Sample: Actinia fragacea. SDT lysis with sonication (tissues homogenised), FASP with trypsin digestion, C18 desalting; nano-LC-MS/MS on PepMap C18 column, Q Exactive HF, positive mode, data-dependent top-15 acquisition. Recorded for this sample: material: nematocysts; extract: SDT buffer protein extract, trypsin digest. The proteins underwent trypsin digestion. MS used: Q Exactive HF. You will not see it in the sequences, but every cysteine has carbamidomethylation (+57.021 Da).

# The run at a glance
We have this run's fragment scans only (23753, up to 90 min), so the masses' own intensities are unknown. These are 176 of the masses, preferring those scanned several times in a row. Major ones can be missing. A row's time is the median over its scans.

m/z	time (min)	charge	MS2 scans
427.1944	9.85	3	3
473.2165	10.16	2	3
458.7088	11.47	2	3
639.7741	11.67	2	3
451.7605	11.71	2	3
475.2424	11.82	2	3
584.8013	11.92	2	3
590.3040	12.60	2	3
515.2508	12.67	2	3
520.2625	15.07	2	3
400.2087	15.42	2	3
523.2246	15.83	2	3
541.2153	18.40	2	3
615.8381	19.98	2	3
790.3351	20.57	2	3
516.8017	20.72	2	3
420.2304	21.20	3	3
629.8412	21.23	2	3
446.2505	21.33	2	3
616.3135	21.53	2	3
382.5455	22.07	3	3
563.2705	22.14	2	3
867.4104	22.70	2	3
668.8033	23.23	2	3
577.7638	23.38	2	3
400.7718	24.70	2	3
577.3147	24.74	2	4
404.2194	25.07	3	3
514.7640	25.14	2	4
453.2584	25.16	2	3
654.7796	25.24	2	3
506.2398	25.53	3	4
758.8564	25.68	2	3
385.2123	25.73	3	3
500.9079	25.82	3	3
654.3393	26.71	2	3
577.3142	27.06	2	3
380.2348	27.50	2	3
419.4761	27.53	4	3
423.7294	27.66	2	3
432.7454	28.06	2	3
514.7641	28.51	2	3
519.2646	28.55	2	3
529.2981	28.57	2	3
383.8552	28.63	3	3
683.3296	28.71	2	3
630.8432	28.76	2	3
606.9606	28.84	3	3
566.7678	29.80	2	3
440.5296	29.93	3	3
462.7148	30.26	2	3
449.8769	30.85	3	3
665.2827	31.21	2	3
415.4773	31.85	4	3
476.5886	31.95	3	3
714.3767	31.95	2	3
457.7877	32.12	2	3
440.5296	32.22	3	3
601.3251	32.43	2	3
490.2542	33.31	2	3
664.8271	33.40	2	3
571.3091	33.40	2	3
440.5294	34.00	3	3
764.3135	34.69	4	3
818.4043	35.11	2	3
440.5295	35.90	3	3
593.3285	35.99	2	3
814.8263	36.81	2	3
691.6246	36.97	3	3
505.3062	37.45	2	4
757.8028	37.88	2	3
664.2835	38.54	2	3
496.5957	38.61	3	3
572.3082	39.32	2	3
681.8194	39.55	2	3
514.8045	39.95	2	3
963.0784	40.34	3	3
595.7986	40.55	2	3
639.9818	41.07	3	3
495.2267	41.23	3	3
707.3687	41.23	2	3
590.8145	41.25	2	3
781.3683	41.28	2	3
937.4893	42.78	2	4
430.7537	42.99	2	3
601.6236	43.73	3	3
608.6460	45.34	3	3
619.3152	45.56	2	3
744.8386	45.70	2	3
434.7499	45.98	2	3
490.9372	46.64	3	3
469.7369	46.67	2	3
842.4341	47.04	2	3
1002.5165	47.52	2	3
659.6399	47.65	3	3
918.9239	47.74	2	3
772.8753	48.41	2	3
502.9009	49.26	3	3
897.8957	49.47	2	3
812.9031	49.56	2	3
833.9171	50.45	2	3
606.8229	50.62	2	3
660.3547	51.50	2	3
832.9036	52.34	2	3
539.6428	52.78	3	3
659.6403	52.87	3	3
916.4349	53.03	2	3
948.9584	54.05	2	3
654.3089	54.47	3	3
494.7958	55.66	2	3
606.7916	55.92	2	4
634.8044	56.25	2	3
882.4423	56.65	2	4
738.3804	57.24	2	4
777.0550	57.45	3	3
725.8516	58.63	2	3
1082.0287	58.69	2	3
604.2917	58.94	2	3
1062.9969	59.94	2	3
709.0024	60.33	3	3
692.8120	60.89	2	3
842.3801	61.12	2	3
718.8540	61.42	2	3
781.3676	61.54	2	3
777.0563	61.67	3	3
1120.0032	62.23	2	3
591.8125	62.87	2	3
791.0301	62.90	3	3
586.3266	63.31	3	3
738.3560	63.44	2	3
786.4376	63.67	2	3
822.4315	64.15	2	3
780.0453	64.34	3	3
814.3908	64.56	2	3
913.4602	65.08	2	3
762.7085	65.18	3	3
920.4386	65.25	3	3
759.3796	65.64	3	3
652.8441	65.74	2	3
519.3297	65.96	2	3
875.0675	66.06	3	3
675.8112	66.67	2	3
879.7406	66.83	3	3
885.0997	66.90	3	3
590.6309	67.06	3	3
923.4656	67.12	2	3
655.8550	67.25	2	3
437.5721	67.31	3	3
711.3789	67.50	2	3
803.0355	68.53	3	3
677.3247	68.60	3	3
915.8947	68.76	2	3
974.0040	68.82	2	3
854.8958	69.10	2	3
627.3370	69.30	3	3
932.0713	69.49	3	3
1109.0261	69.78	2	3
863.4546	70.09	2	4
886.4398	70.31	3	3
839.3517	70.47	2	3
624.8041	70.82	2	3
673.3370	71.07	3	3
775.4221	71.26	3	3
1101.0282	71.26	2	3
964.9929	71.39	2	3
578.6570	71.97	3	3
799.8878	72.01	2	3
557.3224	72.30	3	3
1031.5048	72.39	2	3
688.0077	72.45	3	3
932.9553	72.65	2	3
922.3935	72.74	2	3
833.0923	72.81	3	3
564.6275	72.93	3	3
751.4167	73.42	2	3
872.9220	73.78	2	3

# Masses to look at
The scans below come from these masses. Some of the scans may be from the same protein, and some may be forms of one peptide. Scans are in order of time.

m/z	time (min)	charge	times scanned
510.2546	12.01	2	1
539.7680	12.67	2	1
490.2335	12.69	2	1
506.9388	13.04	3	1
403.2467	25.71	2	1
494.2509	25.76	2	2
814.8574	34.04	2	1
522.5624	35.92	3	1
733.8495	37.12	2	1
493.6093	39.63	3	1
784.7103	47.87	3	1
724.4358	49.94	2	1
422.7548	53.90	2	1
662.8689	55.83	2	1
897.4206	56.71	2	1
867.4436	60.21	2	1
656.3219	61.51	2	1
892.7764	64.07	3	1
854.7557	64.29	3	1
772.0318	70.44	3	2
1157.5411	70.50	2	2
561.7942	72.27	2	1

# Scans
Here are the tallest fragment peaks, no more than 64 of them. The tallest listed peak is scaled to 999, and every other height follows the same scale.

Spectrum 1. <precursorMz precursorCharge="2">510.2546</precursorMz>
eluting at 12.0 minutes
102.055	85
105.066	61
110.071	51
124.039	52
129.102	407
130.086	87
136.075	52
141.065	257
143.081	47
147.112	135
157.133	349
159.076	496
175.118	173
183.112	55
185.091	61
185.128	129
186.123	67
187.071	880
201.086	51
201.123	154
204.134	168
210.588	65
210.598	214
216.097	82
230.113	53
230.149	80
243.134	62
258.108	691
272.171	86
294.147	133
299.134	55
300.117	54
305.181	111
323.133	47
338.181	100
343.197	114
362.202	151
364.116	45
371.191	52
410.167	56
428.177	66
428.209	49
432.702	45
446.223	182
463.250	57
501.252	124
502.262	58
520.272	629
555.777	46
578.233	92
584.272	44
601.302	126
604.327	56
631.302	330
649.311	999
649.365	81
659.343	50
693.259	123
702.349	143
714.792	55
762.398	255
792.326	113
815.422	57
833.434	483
Fragment ions:
mz,ion
102.055,E immonium
129.102,y1-H2O
130.086,y1-NH3
147.112,y1
157.133,AI-CO internal
159.076,a2
185.128,AI internal
186.123,y2-H2O
187.071,b2
201.086,EA internal
204.134,y2
216.097,GTG internal
230.113,a3
243.134,IE internal
258.108,b3
305.181,y3
343.197,a4
362.202,y4
371.191,b4
446.223,y5-NH3
463.250,y5
501.252,prec-H2O^2
502.262,y6-H2O
520.272,y6
631.302,y7-H2O
649.311,y7
762.398,y8
815.422,y9-H2O
833.434,y9
Top hit: GEAIEGTGTGK
Estimated confidence: 99%
Also possible: n/a
From: Sodium/calcium exchanger NCL1-like isoform X1 (LOC116296137, A0A6P8I4W2, Actinia tenebrosa)

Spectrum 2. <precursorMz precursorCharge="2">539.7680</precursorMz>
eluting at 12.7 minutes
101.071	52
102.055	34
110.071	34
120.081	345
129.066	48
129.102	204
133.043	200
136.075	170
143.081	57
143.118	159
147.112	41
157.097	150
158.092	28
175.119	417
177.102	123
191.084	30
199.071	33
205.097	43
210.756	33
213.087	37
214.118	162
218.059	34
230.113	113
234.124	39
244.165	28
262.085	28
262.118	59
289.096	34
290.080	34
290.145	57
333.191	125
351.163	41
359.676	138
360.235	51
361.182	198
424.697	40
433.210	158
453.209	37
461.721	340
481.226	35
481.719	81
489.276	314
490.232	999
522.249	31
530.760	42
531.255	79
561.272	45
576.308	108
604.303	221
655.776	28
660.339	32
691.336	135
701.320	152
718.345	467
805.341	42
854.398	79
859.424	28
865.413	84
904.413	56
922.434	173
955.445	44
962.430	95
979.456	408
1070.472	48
Fragment ions:
mz,ion
120.081,F immonium
129.102,a2
157.097,b2
158.092,y1-NH3
175.119,y1
177.102,GF-CO internal
205.097,GF internal
214.118,b3
234.124,FN-CO internal
262.118,FN internal
290.145,y2
333.191,a4
351.163,b7-NH3^2
359.676,b7^2
361.182,b4
424.697,y7-NH3^2
433.210,y7^2
453.209,y8-NH3^2
461.721,y8^2
481.226,y9-H2O^2
481.719,y9-NH3^2
489.276,y4
490.232,y9^2
530.760,prec-H2O^2
531.255,prec-NH3^2
604.303,y5
701.320,b7-NH3
718.345,b7
865.413,y7
904.413,b9
922.434,y8
962.430,y9-NH3
979.456,y9
Top hit: VGGFNDKADR
Estimated confidence: 99%
Also possible: n/a
From: Retinoschisin-like (LOC116303700, A0A6P8IQE7, Actinia tenebrosa)
Likely interfering peptide: AGCEEDTYDSEGKR, 3+, precursor 539.55. Ions: b2 129.066, b3 289.096, y3 360.235, y5 576.308, y6 691.336, y7 854.398, y8 955.445, y9 1070.472

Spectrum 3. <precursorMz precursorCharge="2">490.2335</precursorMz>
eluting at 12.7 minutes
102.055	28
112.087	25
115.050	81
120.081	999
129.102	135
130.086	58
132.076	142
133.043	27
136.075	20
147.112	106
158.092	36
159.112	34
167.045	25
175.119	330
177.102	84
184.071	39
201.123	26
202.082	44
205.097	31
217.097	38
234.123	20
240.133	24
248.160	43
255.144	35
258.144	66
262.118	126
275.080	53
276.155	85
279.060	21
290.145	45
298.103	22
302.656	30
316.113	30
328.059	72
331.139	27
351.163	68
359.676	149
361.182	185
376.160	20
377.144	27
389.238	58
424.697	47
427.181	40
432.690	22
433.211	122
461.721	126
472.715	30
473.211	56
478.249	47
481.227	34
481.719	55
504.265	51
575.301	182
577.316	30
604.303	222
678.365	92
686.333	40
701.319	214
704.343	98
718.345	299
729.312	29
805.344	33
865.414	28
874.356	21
Compared with scan 2, the neutral mass is about 99.07 Da lighter. Shared peaks include scan 2's y1, y2, y5, y7, y7^2 and y8^2. Shifted by that mass: scan 2's b3 to 115.050 (b2 here), b4 to 262.118 (b3 here), b9 to 805.344 (b8 here).
Fragment ions:
mz,ion
112.087,R-NH3 immonium
115.050,b2
120.081,F immonium
158.092,y1-NH3
175.119,y1
177.102,GF-CO internal
205.097,GF internal
234.123,a3
262.118,b3
290.145,y2
302.656,y5^2
351.163,y6-NH3^2
359.676,y6^2
361.182,y3
376.160,b4
377.144,FND internal
424.697,y7-NH3^2
433.211,y7^2
461.721,y8^2
481.227,prec-H2O^2
481.719,prec-NH3^2
604.303,y5
701.319,y6-NH3
718.345,y6
805.344,b8
865.414,y7
Top hit: GGFNDKADR
Estimated confidence: 99%
Also possible: n/a
From: Retinoschisin-like (LOC116303700, A0A6P8IQE7, Actinia tenebrosa)

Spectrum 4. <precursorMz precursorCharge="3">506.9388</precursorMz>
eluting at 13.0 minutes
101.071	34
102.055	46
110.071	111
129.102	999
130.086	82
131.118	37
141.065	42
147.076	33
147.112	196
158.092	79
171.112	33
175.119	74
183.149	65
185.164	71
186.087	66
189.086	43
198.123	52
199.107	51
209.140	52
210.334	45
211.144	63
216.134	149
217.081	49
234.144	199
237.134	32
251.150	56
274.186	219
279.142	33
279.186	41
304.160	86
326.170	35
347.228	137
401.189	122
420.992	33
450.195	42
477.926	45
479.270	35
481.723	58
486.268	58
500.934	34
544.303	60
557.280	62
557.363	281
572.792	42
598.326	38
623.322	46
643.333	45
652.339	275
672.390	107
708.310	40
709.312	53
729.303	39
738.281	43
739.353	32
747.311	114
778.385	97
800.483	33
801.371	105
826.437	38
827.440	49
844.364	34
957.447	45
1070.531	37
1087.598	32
Fragment ions:
mz,ion
102.055,E immonium
129.102,y1-H2O
130.086,y1-NH3
147.112,y1
198.123,b2-H2O
199.107,b2-NH3
216.134,b2
234.144,y2
279.186,y5^2
326.170,DPI internal
347.228,y3
477.926,y13^3
481.723,b9^2
500.934,prec-H2O^3
544.303,y10^2
557.363,y5
643.333,b12^2
652.339,y12^2
672.390,y6
800.483,y7
1087.598,y10
Top hit: SKSEGTEKDPILSK
Estimated confidence: 99%
Also possible: n/a
From: Sodium/calcium exchanger NCL1-like isoform X1 (LOC116296137, A0A6P8I4W2, Actinia tenebrosa)

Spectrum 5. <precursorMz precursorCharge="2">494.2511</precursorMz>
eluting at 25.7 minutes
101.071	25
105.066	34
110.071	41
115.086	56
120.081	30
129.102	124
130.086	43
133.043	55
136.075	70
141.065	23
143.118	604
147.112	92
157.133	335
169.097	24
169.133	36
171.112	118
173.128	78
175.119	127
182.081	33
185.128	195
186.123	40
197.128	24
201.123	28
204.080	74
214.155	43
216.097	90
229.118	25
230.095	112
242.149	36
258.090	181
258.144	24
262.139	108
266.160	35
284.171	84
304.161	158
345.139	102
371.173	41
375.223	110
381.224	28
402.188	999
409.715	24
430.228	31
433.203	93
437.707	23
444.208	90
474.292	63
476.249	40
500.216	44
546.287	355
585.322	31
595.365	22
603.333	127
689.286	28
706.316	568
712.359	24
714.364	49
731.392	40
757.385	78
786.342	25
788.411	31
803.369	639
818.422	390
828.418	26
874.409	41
Fragment ions:
mz,ion
133.043,C(cam) immonium
157.133,a2
169.097,AP internal
175.119,y1
185.128,b2
230.095,PC-CO internal
258.090,PC internal
304.161,y2
371.173,PCL internal
402.188,y6^2
433.203,y3
437.707,y7^2
500.216,PCLE internal
546.287,y4
689.286,y5-NH3
706.316,y5
786.342,y6-NH3
803.369,y6
874.409,y7
Top hit: LAPCLEER
Estimated confidence: 99%
Also possible: n/a
From: Sodium/calcium exchanger NCL1-like isoform X1 (LOC116296137, A0A6P8I4W2, Actinia tenebrosa)

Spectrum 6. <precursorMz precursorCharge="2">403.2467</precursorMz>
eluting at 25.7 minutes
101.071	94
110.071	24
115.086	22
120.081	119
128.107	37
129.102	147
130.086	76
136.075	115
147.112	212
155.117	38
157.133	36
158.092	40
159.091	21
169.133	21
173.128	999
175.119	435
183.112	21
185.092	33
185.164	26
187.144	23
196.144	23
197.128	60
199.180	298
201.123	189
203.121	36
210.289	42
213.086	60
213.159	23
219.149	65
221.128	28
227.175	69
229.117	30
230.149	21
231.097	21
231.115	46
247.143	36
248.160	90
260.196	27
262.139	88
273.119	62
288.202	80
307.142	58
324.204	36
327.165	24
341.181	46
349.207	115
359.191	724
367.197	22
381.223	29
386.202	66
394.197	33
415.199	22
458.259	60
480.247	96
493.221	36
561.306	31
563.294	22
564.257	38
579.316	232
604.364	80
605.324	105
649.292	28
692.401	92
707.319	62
Fragment ions:
mz,ion
129.102,y1-H2O
130.086,y1-NH3
147.112,y1
199.180,a2
227.175,b2
230.149,y2-H2O
248.160,y2
349.207,y3
480.247,y4
561.306,y5-H2O
579.316,y5
692.401,y6
Top hit: IIVMTTK
Estimated confidence: 99%
Also possible: n/a
From: protein-tyrosine-phosphatase (LOC116294928, A0A6P8HSR6, Actinia tenebrosa)

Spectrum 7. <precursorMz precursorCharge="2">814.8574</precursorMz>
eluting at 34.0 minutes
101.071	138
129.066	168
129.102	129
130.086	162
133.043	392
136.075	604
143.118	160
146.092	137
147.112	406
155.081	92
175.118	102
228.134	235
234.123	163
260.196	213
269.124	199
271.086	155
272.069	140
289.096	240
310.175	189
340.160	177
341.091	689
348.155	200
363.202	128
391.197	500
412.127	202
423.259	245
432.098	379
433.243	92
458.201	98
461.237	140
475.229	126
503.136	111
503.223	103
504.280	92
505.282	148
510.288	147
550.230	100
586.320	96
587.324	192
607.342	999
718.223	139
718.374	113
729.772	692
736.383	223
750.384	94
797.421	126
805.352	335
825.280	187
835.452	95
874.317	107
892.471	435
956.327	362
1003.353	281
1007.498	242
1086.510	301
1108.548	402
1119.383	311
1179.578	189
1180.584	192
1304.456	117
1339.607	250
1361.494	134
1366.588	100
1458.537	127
Fragment ions:
mz,ion
101.071,a1
129.102,y1-H2O
130.086,y1-NH3
133.043,C(cam) immonium
136.075,Y immonium
147.112,y1
260.196,y2
271.086,b2-H2O
272.069,b2-NH3
289.096,b2
348.155,PSY internal
423.259,y3
432.098,b3-NH3
461.237,PSYI internal
503.136,b4-NH3
510.288,y4
607.342,y5
718.223,b6-H2O
718.374,y6-H2O
736.383,y6
805.352,prec-H2O^2
835.452,y7
874.317,b8-H2O
892.471,y8
1003.353,b9-H2O
1007.498,y9
1108.548,y10
1179.578,y11
1180.584,y11 isotope
1339.607,y12
Top hit: QCCATDGVEPSYIK picked at isotope +1
Estimated confidence: 99%
Also possible: n/a
From: Splicing factor 3B subunit 1 (LOC116293217, A0A6P8HJB8, Actinia tenebrosa)

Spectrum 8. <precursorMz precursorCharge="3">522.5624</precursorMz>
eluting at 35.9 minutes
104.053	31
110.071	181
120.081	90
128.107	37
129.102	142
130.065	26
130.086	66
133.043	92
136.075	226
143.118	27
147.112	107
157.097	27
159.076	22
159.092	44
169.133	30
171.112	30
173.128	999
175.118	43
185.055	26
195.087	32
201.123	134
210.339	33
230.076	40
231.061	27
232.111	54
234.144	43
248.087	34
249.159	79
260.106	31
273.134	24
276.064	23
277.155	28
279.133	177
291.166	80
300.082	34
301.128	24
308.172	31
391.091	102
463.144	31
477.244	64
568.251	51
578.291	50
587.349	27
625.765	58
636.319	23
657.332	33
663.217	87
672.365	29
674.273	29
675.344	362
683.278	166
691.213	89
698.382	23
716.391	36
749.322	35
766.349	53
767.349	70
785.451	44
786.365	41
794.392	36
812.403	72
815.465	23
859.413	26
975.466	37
Fragment ions:
mz,ion
110.071,H immonium
129.102,y1-H2O
130.086,y1-NH3
133.043,C(cam) immonium
136.075,Y immonium
147.112,y1
159.076,GT internal
159.092,W immonium
173.128,a2
201.123,b2
231.061,DD internal
273.134,YH-CO internal
276.064,DC internal
301.128,YH internal
391.091,DDC internal
568.251,y9^2
578.291,y5
625.765,y10^2
657.332,y6-H2O
674.273,y11-H2O^2
675.344,y6
683.278,y11^2
794.392,y7-H2O
812.403,y7
975.466,y8
Top hit: SLDDCYHPAW[+15.9949]GTK
Estimated confidence: 65%
Also possible: n/a
From: a variant or close relative of Deleted in malignant brain tumors 1 protein-like (LOC116301324, A0A6P8IHA4, Actinia tenebrosa), if the peptide is right

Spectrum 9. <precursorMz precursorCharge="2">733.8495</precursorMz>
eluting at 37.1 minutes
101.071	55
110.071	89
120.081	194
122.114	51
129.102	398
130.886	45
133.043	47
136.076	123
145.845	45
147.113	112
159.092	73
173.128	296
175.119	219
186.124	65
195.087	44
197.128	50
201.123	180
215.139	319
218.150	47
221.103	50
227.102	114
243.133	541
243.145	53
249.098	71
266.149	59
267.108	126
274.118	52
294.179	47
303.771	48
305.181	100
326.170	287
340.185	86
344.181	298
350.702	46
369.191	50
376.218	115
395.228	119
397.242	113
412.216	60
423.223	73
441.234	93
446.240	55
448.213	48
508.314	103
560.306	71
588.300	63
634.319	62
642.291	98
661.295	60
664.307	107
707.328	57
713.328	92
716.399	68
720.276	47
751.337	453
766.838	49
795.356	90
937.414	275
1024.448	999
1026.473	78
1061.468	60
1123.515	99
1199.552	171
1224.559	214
Fragment ions:
mz,ion
101.071,Q immonium
129.102,y1-H2O
133.043,C(cam) immonium
147.113,y1
159.092,W immonium
201.123,y2-NH3
215.139,a2
218.150,y2
243.133,b2
274.118,SW internal
305.181,y3
326.170,b3-H2O
344.181,b3
376.218,y4
664.307,y6
751.337,y7
937.414,y8
1024.448,y9
1123.515,y10
1224.559,y11
Top hit: LETVSWSCQASAK
Estimated confidence: 99%
Also possible: n/a
From: Ubiquitin carboxyl-terminal hydrolase 7-like (LOC116302692, A0A6P8IMX9, Actinia tenebrosa)
Likely interfering peptide: GKDFYGPGGPYSNFAGHDASR, 3+, precursor 733.99. Ions: y1 175.119, b2 186.124, y4 448.213, y6 642.291, y7 713.328, y10 1061.468

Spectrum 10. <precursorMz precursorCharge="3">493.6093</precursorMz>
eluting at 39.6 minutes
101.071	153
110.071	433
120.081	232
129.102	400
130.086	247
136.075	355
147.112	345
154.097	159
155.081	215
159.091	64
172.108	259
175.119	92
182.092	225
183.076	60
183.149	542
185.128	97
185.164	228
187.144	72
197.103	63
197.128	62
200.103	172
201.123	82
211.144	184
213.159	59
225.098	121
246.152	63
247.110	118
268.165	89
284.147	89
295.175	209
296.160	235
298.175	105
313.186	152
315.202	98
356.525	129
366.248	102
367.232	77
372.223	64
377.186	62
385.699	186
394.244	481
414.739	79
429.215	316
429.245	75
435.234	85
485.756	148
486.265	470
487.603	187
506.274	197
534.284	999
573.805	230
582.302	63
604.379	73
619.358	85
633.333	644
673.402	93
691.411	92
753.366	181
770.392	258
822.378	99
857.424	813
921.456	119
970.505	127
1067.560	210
Fragment ions:
mz,ion
101.071,a1
110.071,H immonium
120.081,F immonium
129.102,y1-H2O
130.086,y1-NH3
147.112,y1
155.081,GP internal
172.108,a2
182.092,b2-H2O
183.076,b2-NH3
183.149,PI-CO internal
185.128,AL internal
185.164,LV-CO internal
197.103,SH-CO internal
197.128,VP internal
200.103,b2
201.123,y2-NH3
211.144,PI internal
213.159,LV internal
225.098,SH internal
295.175,b3-H2O
296.160,b3-NH3
298.175,y3-NH3
313.186,b3
315.202,y3
372.223,y4
377.186,y8-NH3^2
385.699,y8^2
394.244,b4-H2O
414.739,b8-H2O^2
429.215,y9^2
429.245,y5
435.234,PISH internal
485.756,y10^2
486.265,y6
487.603,prec-H2O^3
534.284,y11^2
573.805,b12-H2O^2
582.302,PISHF internal
604.379,b6-H2O
633.333,y7
691.411,b7-H2O
753.366,y8-NH3
770.392,y8
857.424,y9
970.505,y10
1067.560,y11
Top hit: QALVPISHFGGGPAK
Estimated confidence: 99%
Also possible: n/a
From: a variant or close relative of Deleted in malignant brain tumors 1 protein-like (LOC116301324, A0A6P8IHA4, Actinia tenebrosa)

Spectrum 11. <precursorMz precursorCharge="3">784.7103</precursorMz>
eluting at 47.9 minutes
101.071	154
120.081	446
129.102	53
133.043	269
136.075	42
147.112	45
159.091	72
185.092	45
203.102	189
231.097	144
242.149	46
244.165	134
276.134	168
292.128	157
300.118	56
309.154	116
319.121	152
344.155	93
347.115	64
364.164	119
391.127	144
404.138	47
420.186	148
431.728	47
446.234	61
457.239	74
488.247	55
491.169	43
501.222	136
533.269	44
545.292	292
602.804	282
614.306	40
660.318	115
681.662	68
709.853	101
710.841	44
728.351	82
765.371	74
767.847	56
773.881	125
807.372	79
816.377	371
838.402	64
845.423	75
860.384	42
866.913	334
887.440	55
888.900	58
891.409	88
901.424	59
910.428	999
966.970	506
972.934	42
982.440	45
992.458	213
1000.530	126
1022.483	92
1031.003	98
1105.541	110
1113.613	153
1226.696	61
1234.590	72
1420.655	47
Fragment ions:
mz,ion
101.071,Q immonium
120.081,F immonium
136.075,Y immonium
185.092,PS internal
242.149,QL internal
276.134,FQ internal
292.128,b3
420.186,b4
431.728,y7^2
446.234,y4
488.247,QVPY internal
533.269,b5
545.292,y9^2
602.804,y10^2
660.318,y11^2
709.853,y12^2
765.371,y13-NH3^2
773.881,y13^2
838.402,y14^2
845.423,y7-NH3
866.913,y15^2
901.424,y16-H2O^2
910.428,y16^2
966.970,y17^2
1022.483,y18-NH3^2
1031.003,y18^2
Top hit: SGFQLSGEQVDDQVPYRPSSR
Estimated confidence: 99%
Also possible: n/a
From: dihydropyrimidinase (LOC116307765, A0A6P8JAU8, Actinia tenebrosa)
Likely interfering peptide: NTQIILQEESGIPK, 2+, precursor 785.43. Ions: y1 147.112, y2 244.165, b3 344.155, b4 457.239, y8 887.440, y9 1000.530, y10 1113.613, y11 1226.696

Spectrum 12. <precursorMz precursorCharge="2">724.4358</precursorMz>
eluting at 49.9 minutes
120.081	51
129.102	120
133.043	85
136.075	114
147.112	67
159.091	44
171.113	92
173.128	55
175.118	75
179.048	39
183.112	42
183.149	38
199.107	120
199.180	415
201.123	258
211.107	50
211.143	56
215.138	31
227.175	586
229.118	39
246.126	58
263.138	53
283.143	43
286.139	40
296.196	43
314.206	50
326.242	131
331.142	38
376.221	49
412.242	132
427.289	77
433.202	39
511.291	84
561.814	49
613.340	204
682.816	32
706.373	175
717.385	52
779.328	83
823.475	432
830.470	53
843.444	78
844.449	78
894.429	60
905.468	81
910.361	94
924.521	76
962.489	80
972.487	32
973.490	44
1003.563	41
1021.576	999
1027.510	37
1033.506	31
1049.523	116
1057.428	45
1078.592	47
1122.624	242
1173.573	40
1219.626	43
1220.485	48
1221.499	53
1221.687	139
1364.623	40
Fragment ions:
mz,ion
171.113,TP-CO internal
173.128,VT-CO internal
175.118,y1
183.112,VT-H2O internal
183.149,PL-CO internal
199.107,TP internal
199.180,a2
201.123,VT internal
211.143,PL internal
227.175,b2
296.196,IVT-H2O internal
314.206,IVT internal
326.242,b3
412.242,y7^2
427.289,b4
511.291,y9^2
561.814,y10^2
613.340,y5
823.475,y7
924.521,y8
1003.563,y9-H2O
1021.576,y9
1122.624,y10
1221.687,y11
Top hit: IIVTPTPLPQNVR
Estimated confidence: 99%
Also possible: n/a
From: a variant or close relative of Deleted in malignant brain tumors 1 protein-like (LOC116301324, A0A6P8IHA4, Actinia tenebrosa)
Likely interfering peptide: EVGLSGPYLVDGNK, 2+, precursor 724.38. Ions: y1 147.112, b2 229.118, b3 286.139, y4 433.202, y8 905.468, y9 962.489, y10 1049.523, y12 1219.626

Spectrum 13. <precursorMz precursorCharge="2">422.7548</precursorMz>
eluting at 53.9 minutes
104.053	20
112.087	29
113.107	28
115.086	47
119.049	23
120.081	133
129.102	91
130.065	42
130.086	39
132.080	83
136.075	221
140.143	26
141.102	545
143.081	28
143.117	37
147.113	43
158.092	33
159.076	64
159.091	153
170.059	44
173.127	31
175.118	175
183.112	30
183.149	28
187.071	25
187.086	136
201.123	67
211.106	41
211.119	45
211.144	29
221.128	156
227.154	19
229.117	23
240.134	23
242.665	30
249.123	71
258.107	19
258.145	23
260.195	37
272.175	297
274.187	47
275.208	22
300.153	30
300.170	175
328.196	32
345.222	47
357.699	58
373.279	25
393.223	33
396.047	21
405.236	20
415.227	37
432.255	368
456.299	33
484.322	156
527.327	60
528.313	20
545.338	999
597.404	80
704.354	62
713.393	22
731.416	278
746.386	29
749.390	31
Fragment ions:
mz,ion
112.087,R-NH3 immonium
158.092,y1-NH3
159.091,W immonium
173.127,IS-CO internal
175.118,y1
183.112,IS-H2O internal
201.123,IS internal
240.134,ISG-H2O internal
258.145,ISG internal
272.175,a2
300.170,b2
328.196,y3-NH3
345.222,y3
357.699,y6-NH3^2
415.227,y4-NH3
432.255,y4
527.327,y5-H2O
528.313,y5-NH3
545.338,y5
731.416,y6
Top hit: IWISGLR
Estimated confidence: 80%
Also possible: LWLSGLR 20%
Mass alone cannot separate the I and L versions.
From: a variant or close relative of Deleted in malignant brain tumors 1 protein-like (LOC116301324, A0A6P8IHA4, Actinia tenebrosa)

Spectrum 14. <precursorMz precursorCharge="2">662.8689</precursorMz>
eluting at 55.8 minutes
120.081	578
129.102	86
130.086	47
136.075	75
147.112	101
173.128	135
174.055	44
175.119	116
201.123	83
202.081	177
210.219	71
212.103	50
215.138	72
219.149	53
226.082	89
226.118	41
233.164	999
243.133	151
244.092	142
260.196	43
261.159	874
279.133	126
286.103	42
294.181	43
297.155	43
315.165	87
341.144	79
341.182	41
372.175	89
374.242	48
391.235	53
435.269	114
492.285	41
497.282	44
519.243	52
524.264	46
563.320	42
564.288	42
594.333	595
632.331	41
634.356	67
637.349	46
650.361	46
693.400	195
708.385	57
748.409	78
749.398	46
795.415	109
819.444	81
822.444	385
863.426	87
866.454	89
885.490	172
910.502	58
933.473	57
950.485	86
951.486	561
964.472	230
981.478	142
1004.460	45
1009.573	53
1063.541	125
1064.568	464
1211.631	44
Fragment ions:
mz,ion
120.081,F immonium
215.138,IE-CO internal
226.118,y2-H2O
233.164,a2
243.133,IE internal
261.159,b2
341.182,y3
372.175,IEE internal
374.242,b3
497.282,y4
519.243,FIEE internal
594.333,y5
632.331,b5
693.400,y6
822.444,y7
933.473,y8-H2O
951.486,y8
1064.568,y9
1211.631,y10
Top hit: LFIEEVPRPQP
Estimated confidence: 99%
Also possible: n/a
From: Collagen triple helix repeat-containing protein 1-like (LOC116307051, A0A6P8J0R1, Actinia tenebrosa)
Likely interfering peptide: LFVTNDAATMLK, 2+, precursor 662.35. Ions: y1 147.112, y2 260.196, y3 391.235, y4 492.285, y5 563.320, y6 634.356, y8 863.426, y9 964.472, y10 1063.541

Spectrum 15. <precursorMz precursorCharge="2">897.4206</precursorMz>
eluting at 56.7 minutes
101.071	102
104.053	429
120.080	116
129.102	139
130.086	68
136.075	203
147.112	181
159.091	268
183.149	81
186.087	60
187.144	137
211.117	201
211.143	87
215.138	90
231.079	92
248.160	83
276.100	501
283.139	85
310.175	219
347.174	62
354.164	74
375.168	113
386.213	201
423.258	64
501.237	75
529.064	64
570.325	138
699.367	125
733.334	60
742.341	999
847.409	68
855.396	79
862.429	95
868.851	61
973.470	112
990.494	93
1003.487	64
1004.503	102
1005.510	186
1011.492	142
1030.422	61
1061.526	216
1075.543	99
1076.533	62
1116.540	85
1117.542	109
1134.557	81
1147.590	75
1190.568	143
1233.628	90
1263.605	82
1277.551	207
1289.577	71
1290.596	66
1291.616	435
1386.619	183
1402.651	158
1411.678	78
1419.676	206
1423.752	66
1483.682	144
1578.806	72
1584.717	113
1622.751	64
Fragment ions:
mz,ion
101.071,Q immonium
104.053,M immonium
120.080,F immonium
129.102,y1-H2O
130.086,y1-NH3
136.075,Y immonium
147.112,y1
276.100,b3
310.175,y2
347.174,a4
375.168,b4
423.258,y3
570.325,y4
699.367,y5
862.429,y6
973.470,y7-NH3
990.494,y7
1061.526,y8
1190.568,y9
1291.616,y10
1402.651,y11-NH3
1419.676,y11
Top hit: SGMVQTEAQYEFIYK
Estimated confidence: 99%
Also possible: n/a
From: protein-tyrosine-phosphatase (LOC116294928, A0A6P8HSR6, Actinia tenebrosa)

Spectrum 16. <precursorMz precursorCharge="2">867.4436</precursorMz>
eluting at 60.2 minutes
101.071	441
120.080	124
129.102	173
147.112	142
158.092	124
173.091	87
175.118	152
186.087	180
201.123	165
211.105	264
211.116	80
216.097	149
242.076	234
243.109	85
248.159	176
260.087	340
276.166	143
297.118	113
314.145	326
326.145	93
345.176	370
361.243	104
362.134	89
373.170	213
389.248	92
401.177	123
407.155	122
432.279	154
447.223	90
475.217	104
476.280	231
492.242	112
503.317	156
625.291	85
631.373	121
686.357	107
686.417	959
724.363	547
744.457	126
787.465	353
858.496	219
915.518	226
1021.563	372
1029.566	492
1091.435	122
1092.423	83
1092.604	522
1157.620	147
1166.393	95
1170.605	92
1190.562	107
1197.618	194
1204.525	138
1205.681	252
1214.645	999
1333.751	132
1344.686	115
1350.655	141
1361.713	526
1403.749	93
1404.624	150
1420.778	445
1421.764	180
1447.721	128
Fragment ions:
mz,ion
101.071,Q immonium
120.080,F immonium
158.092,y1-NH3
175.118,y1
186.087,GQ internal
201.123,LS internal
242.076,b3-H2O
243.109,QN internal
260.087,b3
276.166,y2
345.176,a4
373.170,b4
389.248,y3
476.280,y4
686.417,y6
787.465,y7
915.518,y8
1029.566,y9
1157.620,y10
1197.618,y11-NH3
1214.645,y11
1344.686,y12-NH3
1361.713,y12
Top hit: GSDIFGQNQTPLSLTR
Estimated confidence: 99%
Also possible: n/a
From: Vacuolar protein sorting-associated protein 45 (LOC116301774, A0A6P8IIY3, Actinia tenebrosa)

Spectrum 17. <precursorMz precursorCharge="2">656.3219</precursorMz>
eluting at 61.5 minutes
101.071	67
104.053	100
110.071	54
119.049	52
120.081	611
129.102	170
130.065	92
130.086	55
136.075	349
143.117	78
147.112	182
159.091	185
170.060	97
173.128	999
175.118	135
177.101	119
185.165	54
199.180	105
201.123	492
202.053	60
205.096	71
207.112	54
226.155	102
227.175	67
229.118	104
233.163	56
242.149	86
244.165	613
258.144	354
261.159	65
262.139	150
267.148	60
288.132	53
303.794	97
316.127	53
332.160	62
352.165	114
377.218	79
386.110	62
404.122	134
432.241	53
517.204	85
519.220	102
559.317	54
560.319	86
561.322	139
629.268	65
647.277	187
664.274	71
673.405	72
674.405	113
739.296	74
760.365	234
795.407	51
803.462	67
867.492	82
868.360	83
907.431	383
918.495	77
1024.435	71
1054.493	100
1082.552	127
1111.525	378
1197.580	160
Fragment ions:
mz,ion
101.071,Q immonium
120.081,F immonium
129.102,y1-H2O
130.086,y1-NH3
147.112,y1
173.128,a2
177.101,GF-CO internal
201.123,b2
205.096,GF internal
226.155,y2-H2O
233.163,FL-CO internal
242.149,LQ internal
244.165,y2
258.144,b3
261.159,FL internal
352.165,GFF internal
404.122,QCD internal
517.204,LQCD internal
519.220,y4
629.268,y5-H2O
647.277,y5
760.365,y6
907.431,y7
1054.493,y8
1111.525,y9
Top hit: SLGFFLQCDPK
Estimated confidence: 99%
Also possible: n/a
From: Ubiquitin carboxyl-terminal hydrolase 7-like (LOC116302692, A0A6P8IMX9, Actinia tenebrosa)

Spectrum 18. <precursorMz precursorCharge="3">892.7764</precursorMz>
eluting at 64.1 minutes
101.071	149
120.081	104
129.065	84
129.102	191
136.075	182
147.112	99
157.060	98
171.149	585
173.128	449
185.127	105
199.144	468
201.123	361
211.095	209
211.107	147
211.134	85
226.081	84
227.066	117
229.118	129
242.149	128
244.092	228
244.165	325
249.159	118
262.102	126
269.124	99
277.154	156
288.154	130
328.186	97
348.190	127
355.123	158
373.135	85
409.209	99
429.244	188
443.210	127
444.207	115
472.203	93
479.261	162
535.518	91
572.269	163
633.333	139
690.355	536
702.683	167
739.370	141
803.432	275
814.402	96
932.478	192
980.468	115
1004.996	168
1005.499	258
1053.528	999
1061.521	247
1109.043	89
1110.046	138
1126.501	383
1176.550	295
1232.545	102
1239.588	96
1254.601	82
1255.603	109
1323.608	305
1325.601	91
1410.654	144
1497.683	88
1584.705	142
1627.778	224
Fragment ions:
mz,ion
101.071,Q immonium
120.081,F immonium
129.102,y1-H2O
136.075,Y immonium
147.112,y1
171.149,a2
199.144,b2
269.124,PGN internal
328.186,b3
355.123,EDQ-H2O internal
373.135,EDQ internal
409.209,y3
443.210,b4
472.203,VEDQ internal
479.261,PPGNL internal
572.269,y4
814.402,y13^2
1004.996,y17^2
1005.499,y17^2 isotope
1053.528,y18^2
1109.043,y19-NH3^2
1126.501,y9
1239.588,y21^2
1254.601,y10
1255.603,y10 isotope
1627.778,y13
Top hit: VVEDQPPGNLPYLKPDDVQYFDK
Estimated confidence: 99%
Also possible: n/a
From: Splicing factor 3B subunit 1 (LOC116293217, A0A6P8HJB8, Actinia tenebrosa)

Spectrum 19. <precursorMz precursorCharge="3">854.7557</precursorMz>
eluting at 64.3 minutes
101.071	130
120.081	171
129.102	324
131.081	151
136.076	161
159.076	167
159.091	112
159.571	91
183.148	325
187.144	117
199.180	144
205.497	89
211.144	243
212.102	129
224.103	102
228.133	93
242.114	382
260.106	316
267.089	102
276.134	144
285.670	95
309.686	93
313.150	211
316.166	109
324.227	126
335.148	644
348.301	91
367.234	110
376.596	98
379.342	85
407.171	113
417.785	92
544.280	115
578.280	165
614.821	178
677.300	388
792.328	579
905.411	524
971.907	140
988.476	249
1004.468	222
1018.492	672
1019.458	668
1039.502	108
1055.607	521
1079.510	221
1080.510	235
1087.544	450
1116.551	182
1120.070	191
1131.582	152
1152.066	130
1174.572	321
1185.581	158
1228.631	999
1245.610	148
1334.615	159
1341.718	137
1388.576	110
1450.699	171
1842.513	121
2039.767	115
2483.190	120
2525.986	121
Fragment ions:
mz,ion
131.081,a2
159.076,b2
183.148,LP-CO internal
211.144,LP internal
228.133,NL internal
242.114,b3-H2O
313.150,b4-H2O
324.227,LPI internal
335.148,y2
614.821,y10^2
677.300,y5
792.328,y6
905.411,y7
1018.492,y8
1116.551,y19^2
1120.070,y20-CH4SO^2
1131.582,y9
1152.066,y20^2
1228.631,y10
1334.615,b13
1341.718,y11
Top hit: ASTAGSLM[+15.9949]NDEKLPILIDNLDCR
Estimated confidence: 99%
Also possible: n/a
From: Deleted in malignant brain tumors 1 protein-like (LOC116301324, A0A6P8IHA4, Actinia tenebrosa)

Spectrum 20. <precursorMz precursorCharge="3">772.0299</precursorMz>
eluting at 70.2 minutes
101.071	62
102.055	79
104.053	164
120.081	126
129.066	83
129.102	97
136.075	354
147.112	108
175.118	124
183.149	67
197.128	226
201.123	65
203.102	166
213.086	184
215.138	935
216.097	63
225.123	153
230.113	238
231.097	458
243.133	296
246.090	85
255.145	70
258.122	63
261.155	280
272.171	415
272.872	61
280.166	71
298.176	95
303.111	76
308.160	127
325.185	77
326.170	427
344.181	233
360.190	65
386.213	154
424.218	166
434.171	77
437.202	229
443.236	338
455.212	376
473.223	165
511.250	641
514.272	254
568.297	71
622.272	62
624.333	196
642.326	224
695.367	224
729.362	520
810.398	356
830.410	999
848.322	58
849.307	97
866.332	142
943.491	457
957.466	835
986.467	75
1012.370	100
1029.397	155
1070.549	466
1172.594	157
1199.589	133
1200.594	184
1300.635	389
Fragment ions:
mz,ion
101.071,Q immonium
104.053,M immonium
136.075,Y immonium
175.118,y1
246.090,b2
255.145,y2-NH3
272.171,y2
303.111,b3
386.213,y3
443.236,y4
514.272,y5
642.326,y6
729.362,y7
830.410,y8
848.322,b8-H2O
849.307,b8-NH3
866.332,b8
943.491,y9
1012.370,b9-NH3
1029.397,b9
1172.594,y11
Top hit: MNGYDDVAYITQITSQAGNPR
Estimated confidence: 99%
Also possible: n/a
From: a variant or close relative of Deleted in malignant brain tumors 1 protein-like (LOC116301324, A0A6P8IHA4, Actinia tenebrosa)

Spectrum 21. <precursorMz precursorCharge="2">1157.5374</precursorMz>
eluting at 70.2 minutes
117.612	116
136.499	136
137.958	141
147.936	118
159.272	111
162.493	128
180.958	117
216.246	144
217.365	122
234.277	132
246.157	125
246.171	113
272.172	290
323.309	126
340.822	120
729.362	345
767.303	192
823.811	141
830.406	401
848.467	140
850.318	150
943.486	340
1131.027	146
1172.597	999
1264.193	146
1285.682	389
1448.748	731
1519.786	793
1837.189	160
Same neutral mass as scan 20, at another charge and at about the same time. Recurring here: scan 20's y2, y7, y8, y9 and y11.
Fragment ions:
mz,ion
272.172,y2
729.362,y7
830.406,y8
943.486,y9
1172.597,y11
1285.682,y12
1448.748,y13
1519.786,y14
Top hit: MNGYDDVAYITQITSQAGNPR
Estimated confidence: 90%
Also possible: n/a
From: a variant or close relative of Deleted in malignant brain tumors 1 protein-like (LOC116301324, A0A6P8IHA4, Actinia tenebrosa)

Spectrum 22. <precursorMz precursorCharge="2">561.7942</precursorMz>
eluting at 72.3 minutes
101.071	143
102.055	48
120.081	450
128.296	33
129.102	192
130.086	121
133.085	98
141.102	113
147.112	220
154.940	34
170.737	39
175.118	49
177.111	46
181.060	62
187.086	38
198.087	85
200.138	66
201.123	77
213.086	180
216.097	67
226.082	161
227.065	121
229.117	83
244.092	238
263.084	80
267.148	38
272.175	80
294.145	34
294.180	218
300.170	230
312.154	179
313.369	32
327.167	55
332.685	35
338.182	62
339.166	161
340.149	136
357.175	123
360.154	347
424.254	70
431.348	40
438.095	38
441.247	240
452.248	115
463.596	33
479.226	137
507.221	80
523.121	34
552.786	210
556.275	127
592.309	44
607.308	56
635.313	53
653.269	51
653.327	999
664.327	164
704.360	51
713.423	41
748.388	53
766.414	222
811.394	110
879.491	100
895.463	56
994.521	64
Fragment ions:
mz,ion
101.071,a1
120.081,F immonium
129.102,y1-H2O
130.086,y1-NH3
147.112,y1
201.123,DI-CO internal
213.086,PD internal
216.097,a2
226.082,b2-H2O
227.065,b2-NH3
229.117,DI internal
244.092,b2
294.180,y2
327.167,y5^2
339.166,b3-H2O
340.149,b3-NH3
357.175,b3
360.154,PDF internal
441.247,y3
452.248,b4-H2O
507.221,PDFF internal
552.786,prec-H2O^2
556.275,y4
635.313,y5-H2O
653.327,y5
664.327,b6-H2O
766.414,y6
811.394,b7-H2O
879.491,y7
994.521,y8
Top hit: QDILPDFFK
Estimated confidence: 99%
Also possible: n/a
From: Splicing factor 3B subunit 1 (LOC116293217, A0A6P8HJB8, Actinia tenebrosa)

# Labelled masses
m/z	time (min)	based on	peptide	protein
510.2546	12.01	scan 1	GEAIEGTGTGK	Sodium/calcium exchanger NCL1-like isoform X1 (A0A6P8I4W2)
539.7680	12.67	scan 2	VGGFNDKADR	Retinoschisin-like (A0A6P8IQE7)
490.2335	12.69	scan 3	GGFNDKADR	Retinoschisin-like (A0A6P8IQE7)
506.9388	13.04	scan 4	SKSEGTEKDPILSK	Sodium/calcium exchanger NCL1-like isoform X1 (A0A6P8I4W2)
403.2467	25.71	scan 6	IIVMTTK	protein-tyrosine-phosphatase (A0A6P8HSR6)
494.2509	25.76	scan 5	LAPCLEER	Sodium/calcium exchanger NCL1-like isoform X1 (A0A6P8I4W2)
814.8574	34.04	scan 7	QCCATDGVEPSYIK picked at isotope +1	Splicing factor 3B subunit 1 (A0A6P8HJB8)
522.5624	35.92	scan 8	SLDDCYHPAW[+15.9949]GTK (uncertain)	a variant or close relative of Deleted in malignant brain tumors 1 protein-like (A0A6P8IHA4), if the peptide is right
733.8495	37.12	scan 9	LETVSWSCQASAK	Ubiquitin carboxyl-terminal hydrolase 7-like (A0A6P8IMX9)
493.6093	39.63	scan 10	QALVPISHFGGGPAK	a variant or close relative of Deleted in malignant brain tumors 1 protein-like (A0A6P8IHA4)
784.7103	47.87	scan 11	SGFQLSGEQVDDQVPYRPSSR	dihydropyrimidinase (A0A6P8JAU8)
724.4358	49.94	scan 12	IIVTPTPLPQNVR	a variant or close relative of Deleted in malignant brain tumors 1 protein-like (A0A6P8IHA4)
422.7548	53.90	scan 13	IWISGLR (I or L uncertain)	a variant or close relative of Deleted in malignant brain tumors 1 protein-like (A0A6P8IHA4)
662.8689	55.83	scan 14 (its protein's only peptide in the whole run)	LFIEEVPRPQP	Collagen triple helix repeat-containing protein 1-like (A0A6P8J0R1) (rests on one peptide)
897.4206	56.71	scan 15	SGMVQTEAQYEFIYK	protein-tyrosine-phosphatase (A0A6P8HSR6)
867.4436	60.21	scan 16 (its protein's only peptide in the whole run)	GSDIFGQNQTPLSLTR	Vacuolar protein sorting-associated protein 45 (A0A6P8IIY3) (rests on one peptide)
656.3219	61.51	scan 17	SLGFFLQCDPK	Ubiquitin carboxyl-terminal hydrolase 7-like (A0A6P8IMX9)
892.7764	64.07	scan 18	VVEDQPPGNLPYLKPDDVQYFDK	Splicing factor 3B subunit 1 (A0A6P8HJB8)
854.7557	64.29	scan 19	ASTAGSLM[+15.9949]NDEKLPILIDNLDCR	Deleted in malignant brain tumors 1 protein-like (A0A6P8IHA4)
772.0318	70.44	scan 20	MNGYDDVAYITQITSQAGNPR	a variant or close relative of Deleted in malignant brain tumors 1 protein-like (A0A6P8IHA4)
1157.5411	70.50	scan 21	MNGYDDVAYITQITSQAGNPR	a variant or close relative of Deleted in malignant brain tumors 1 protein-like (A0A6P8IHA4)
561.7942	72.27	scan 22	QDILPDFFK	Splicing factor 3B subunit 1 (A0A6P8HJB8)

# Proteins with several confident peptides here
- Scans 1, 4 and 5: 3 peptides of Sodium/calcium exchanger NCL1-like isoform X1 (LOC116296137, A0A6P8I4W2, Actinia tenebrosa). These scans cover residues 49-56, 168-178 and 324-337 of its 537 residues.
- Scans 2 and 3: 2 peptides of Retinoschisin-like (LOC116303700, A0A6P8IQE7, Actinia tenebrosa). These scans cover residues 34-43 of its 303 residues.
- Scans 6 and 15: 2 peptides of protein-tyrosine-phosphatase (LOC116294928, A0A6P8HSR6, Actinia tenebrosa). These scans cover residues 336-342 and 485-499 of its 560 residues.
- Scans 7, 18 and 22: 3 peptides of Splicing factor 3B subunit 1 (LOC116293217, A0A6P8HJB8, Actinia tenebrosa). These scans cover residues 469-491 and 808-830 of its 1318 residues.
- Scans 9 and 17: 2 peptides of Ubiquitin carboxyl-terminal hydrolase 7-like (LOC116302692, A0A6P8IMX9, Actinia tenebrosa). These scans cover residues 96-119 of its 161 residues.
- Scans 10, 12, 13, 19, 20 and 21: 5 peptides of Deleted in malignant brain tumors 1 protein-like (LOC116301324, A0A6P8IHA4, Actinia tenebrosa) or of its close relatives. Scan 8 may belong here too.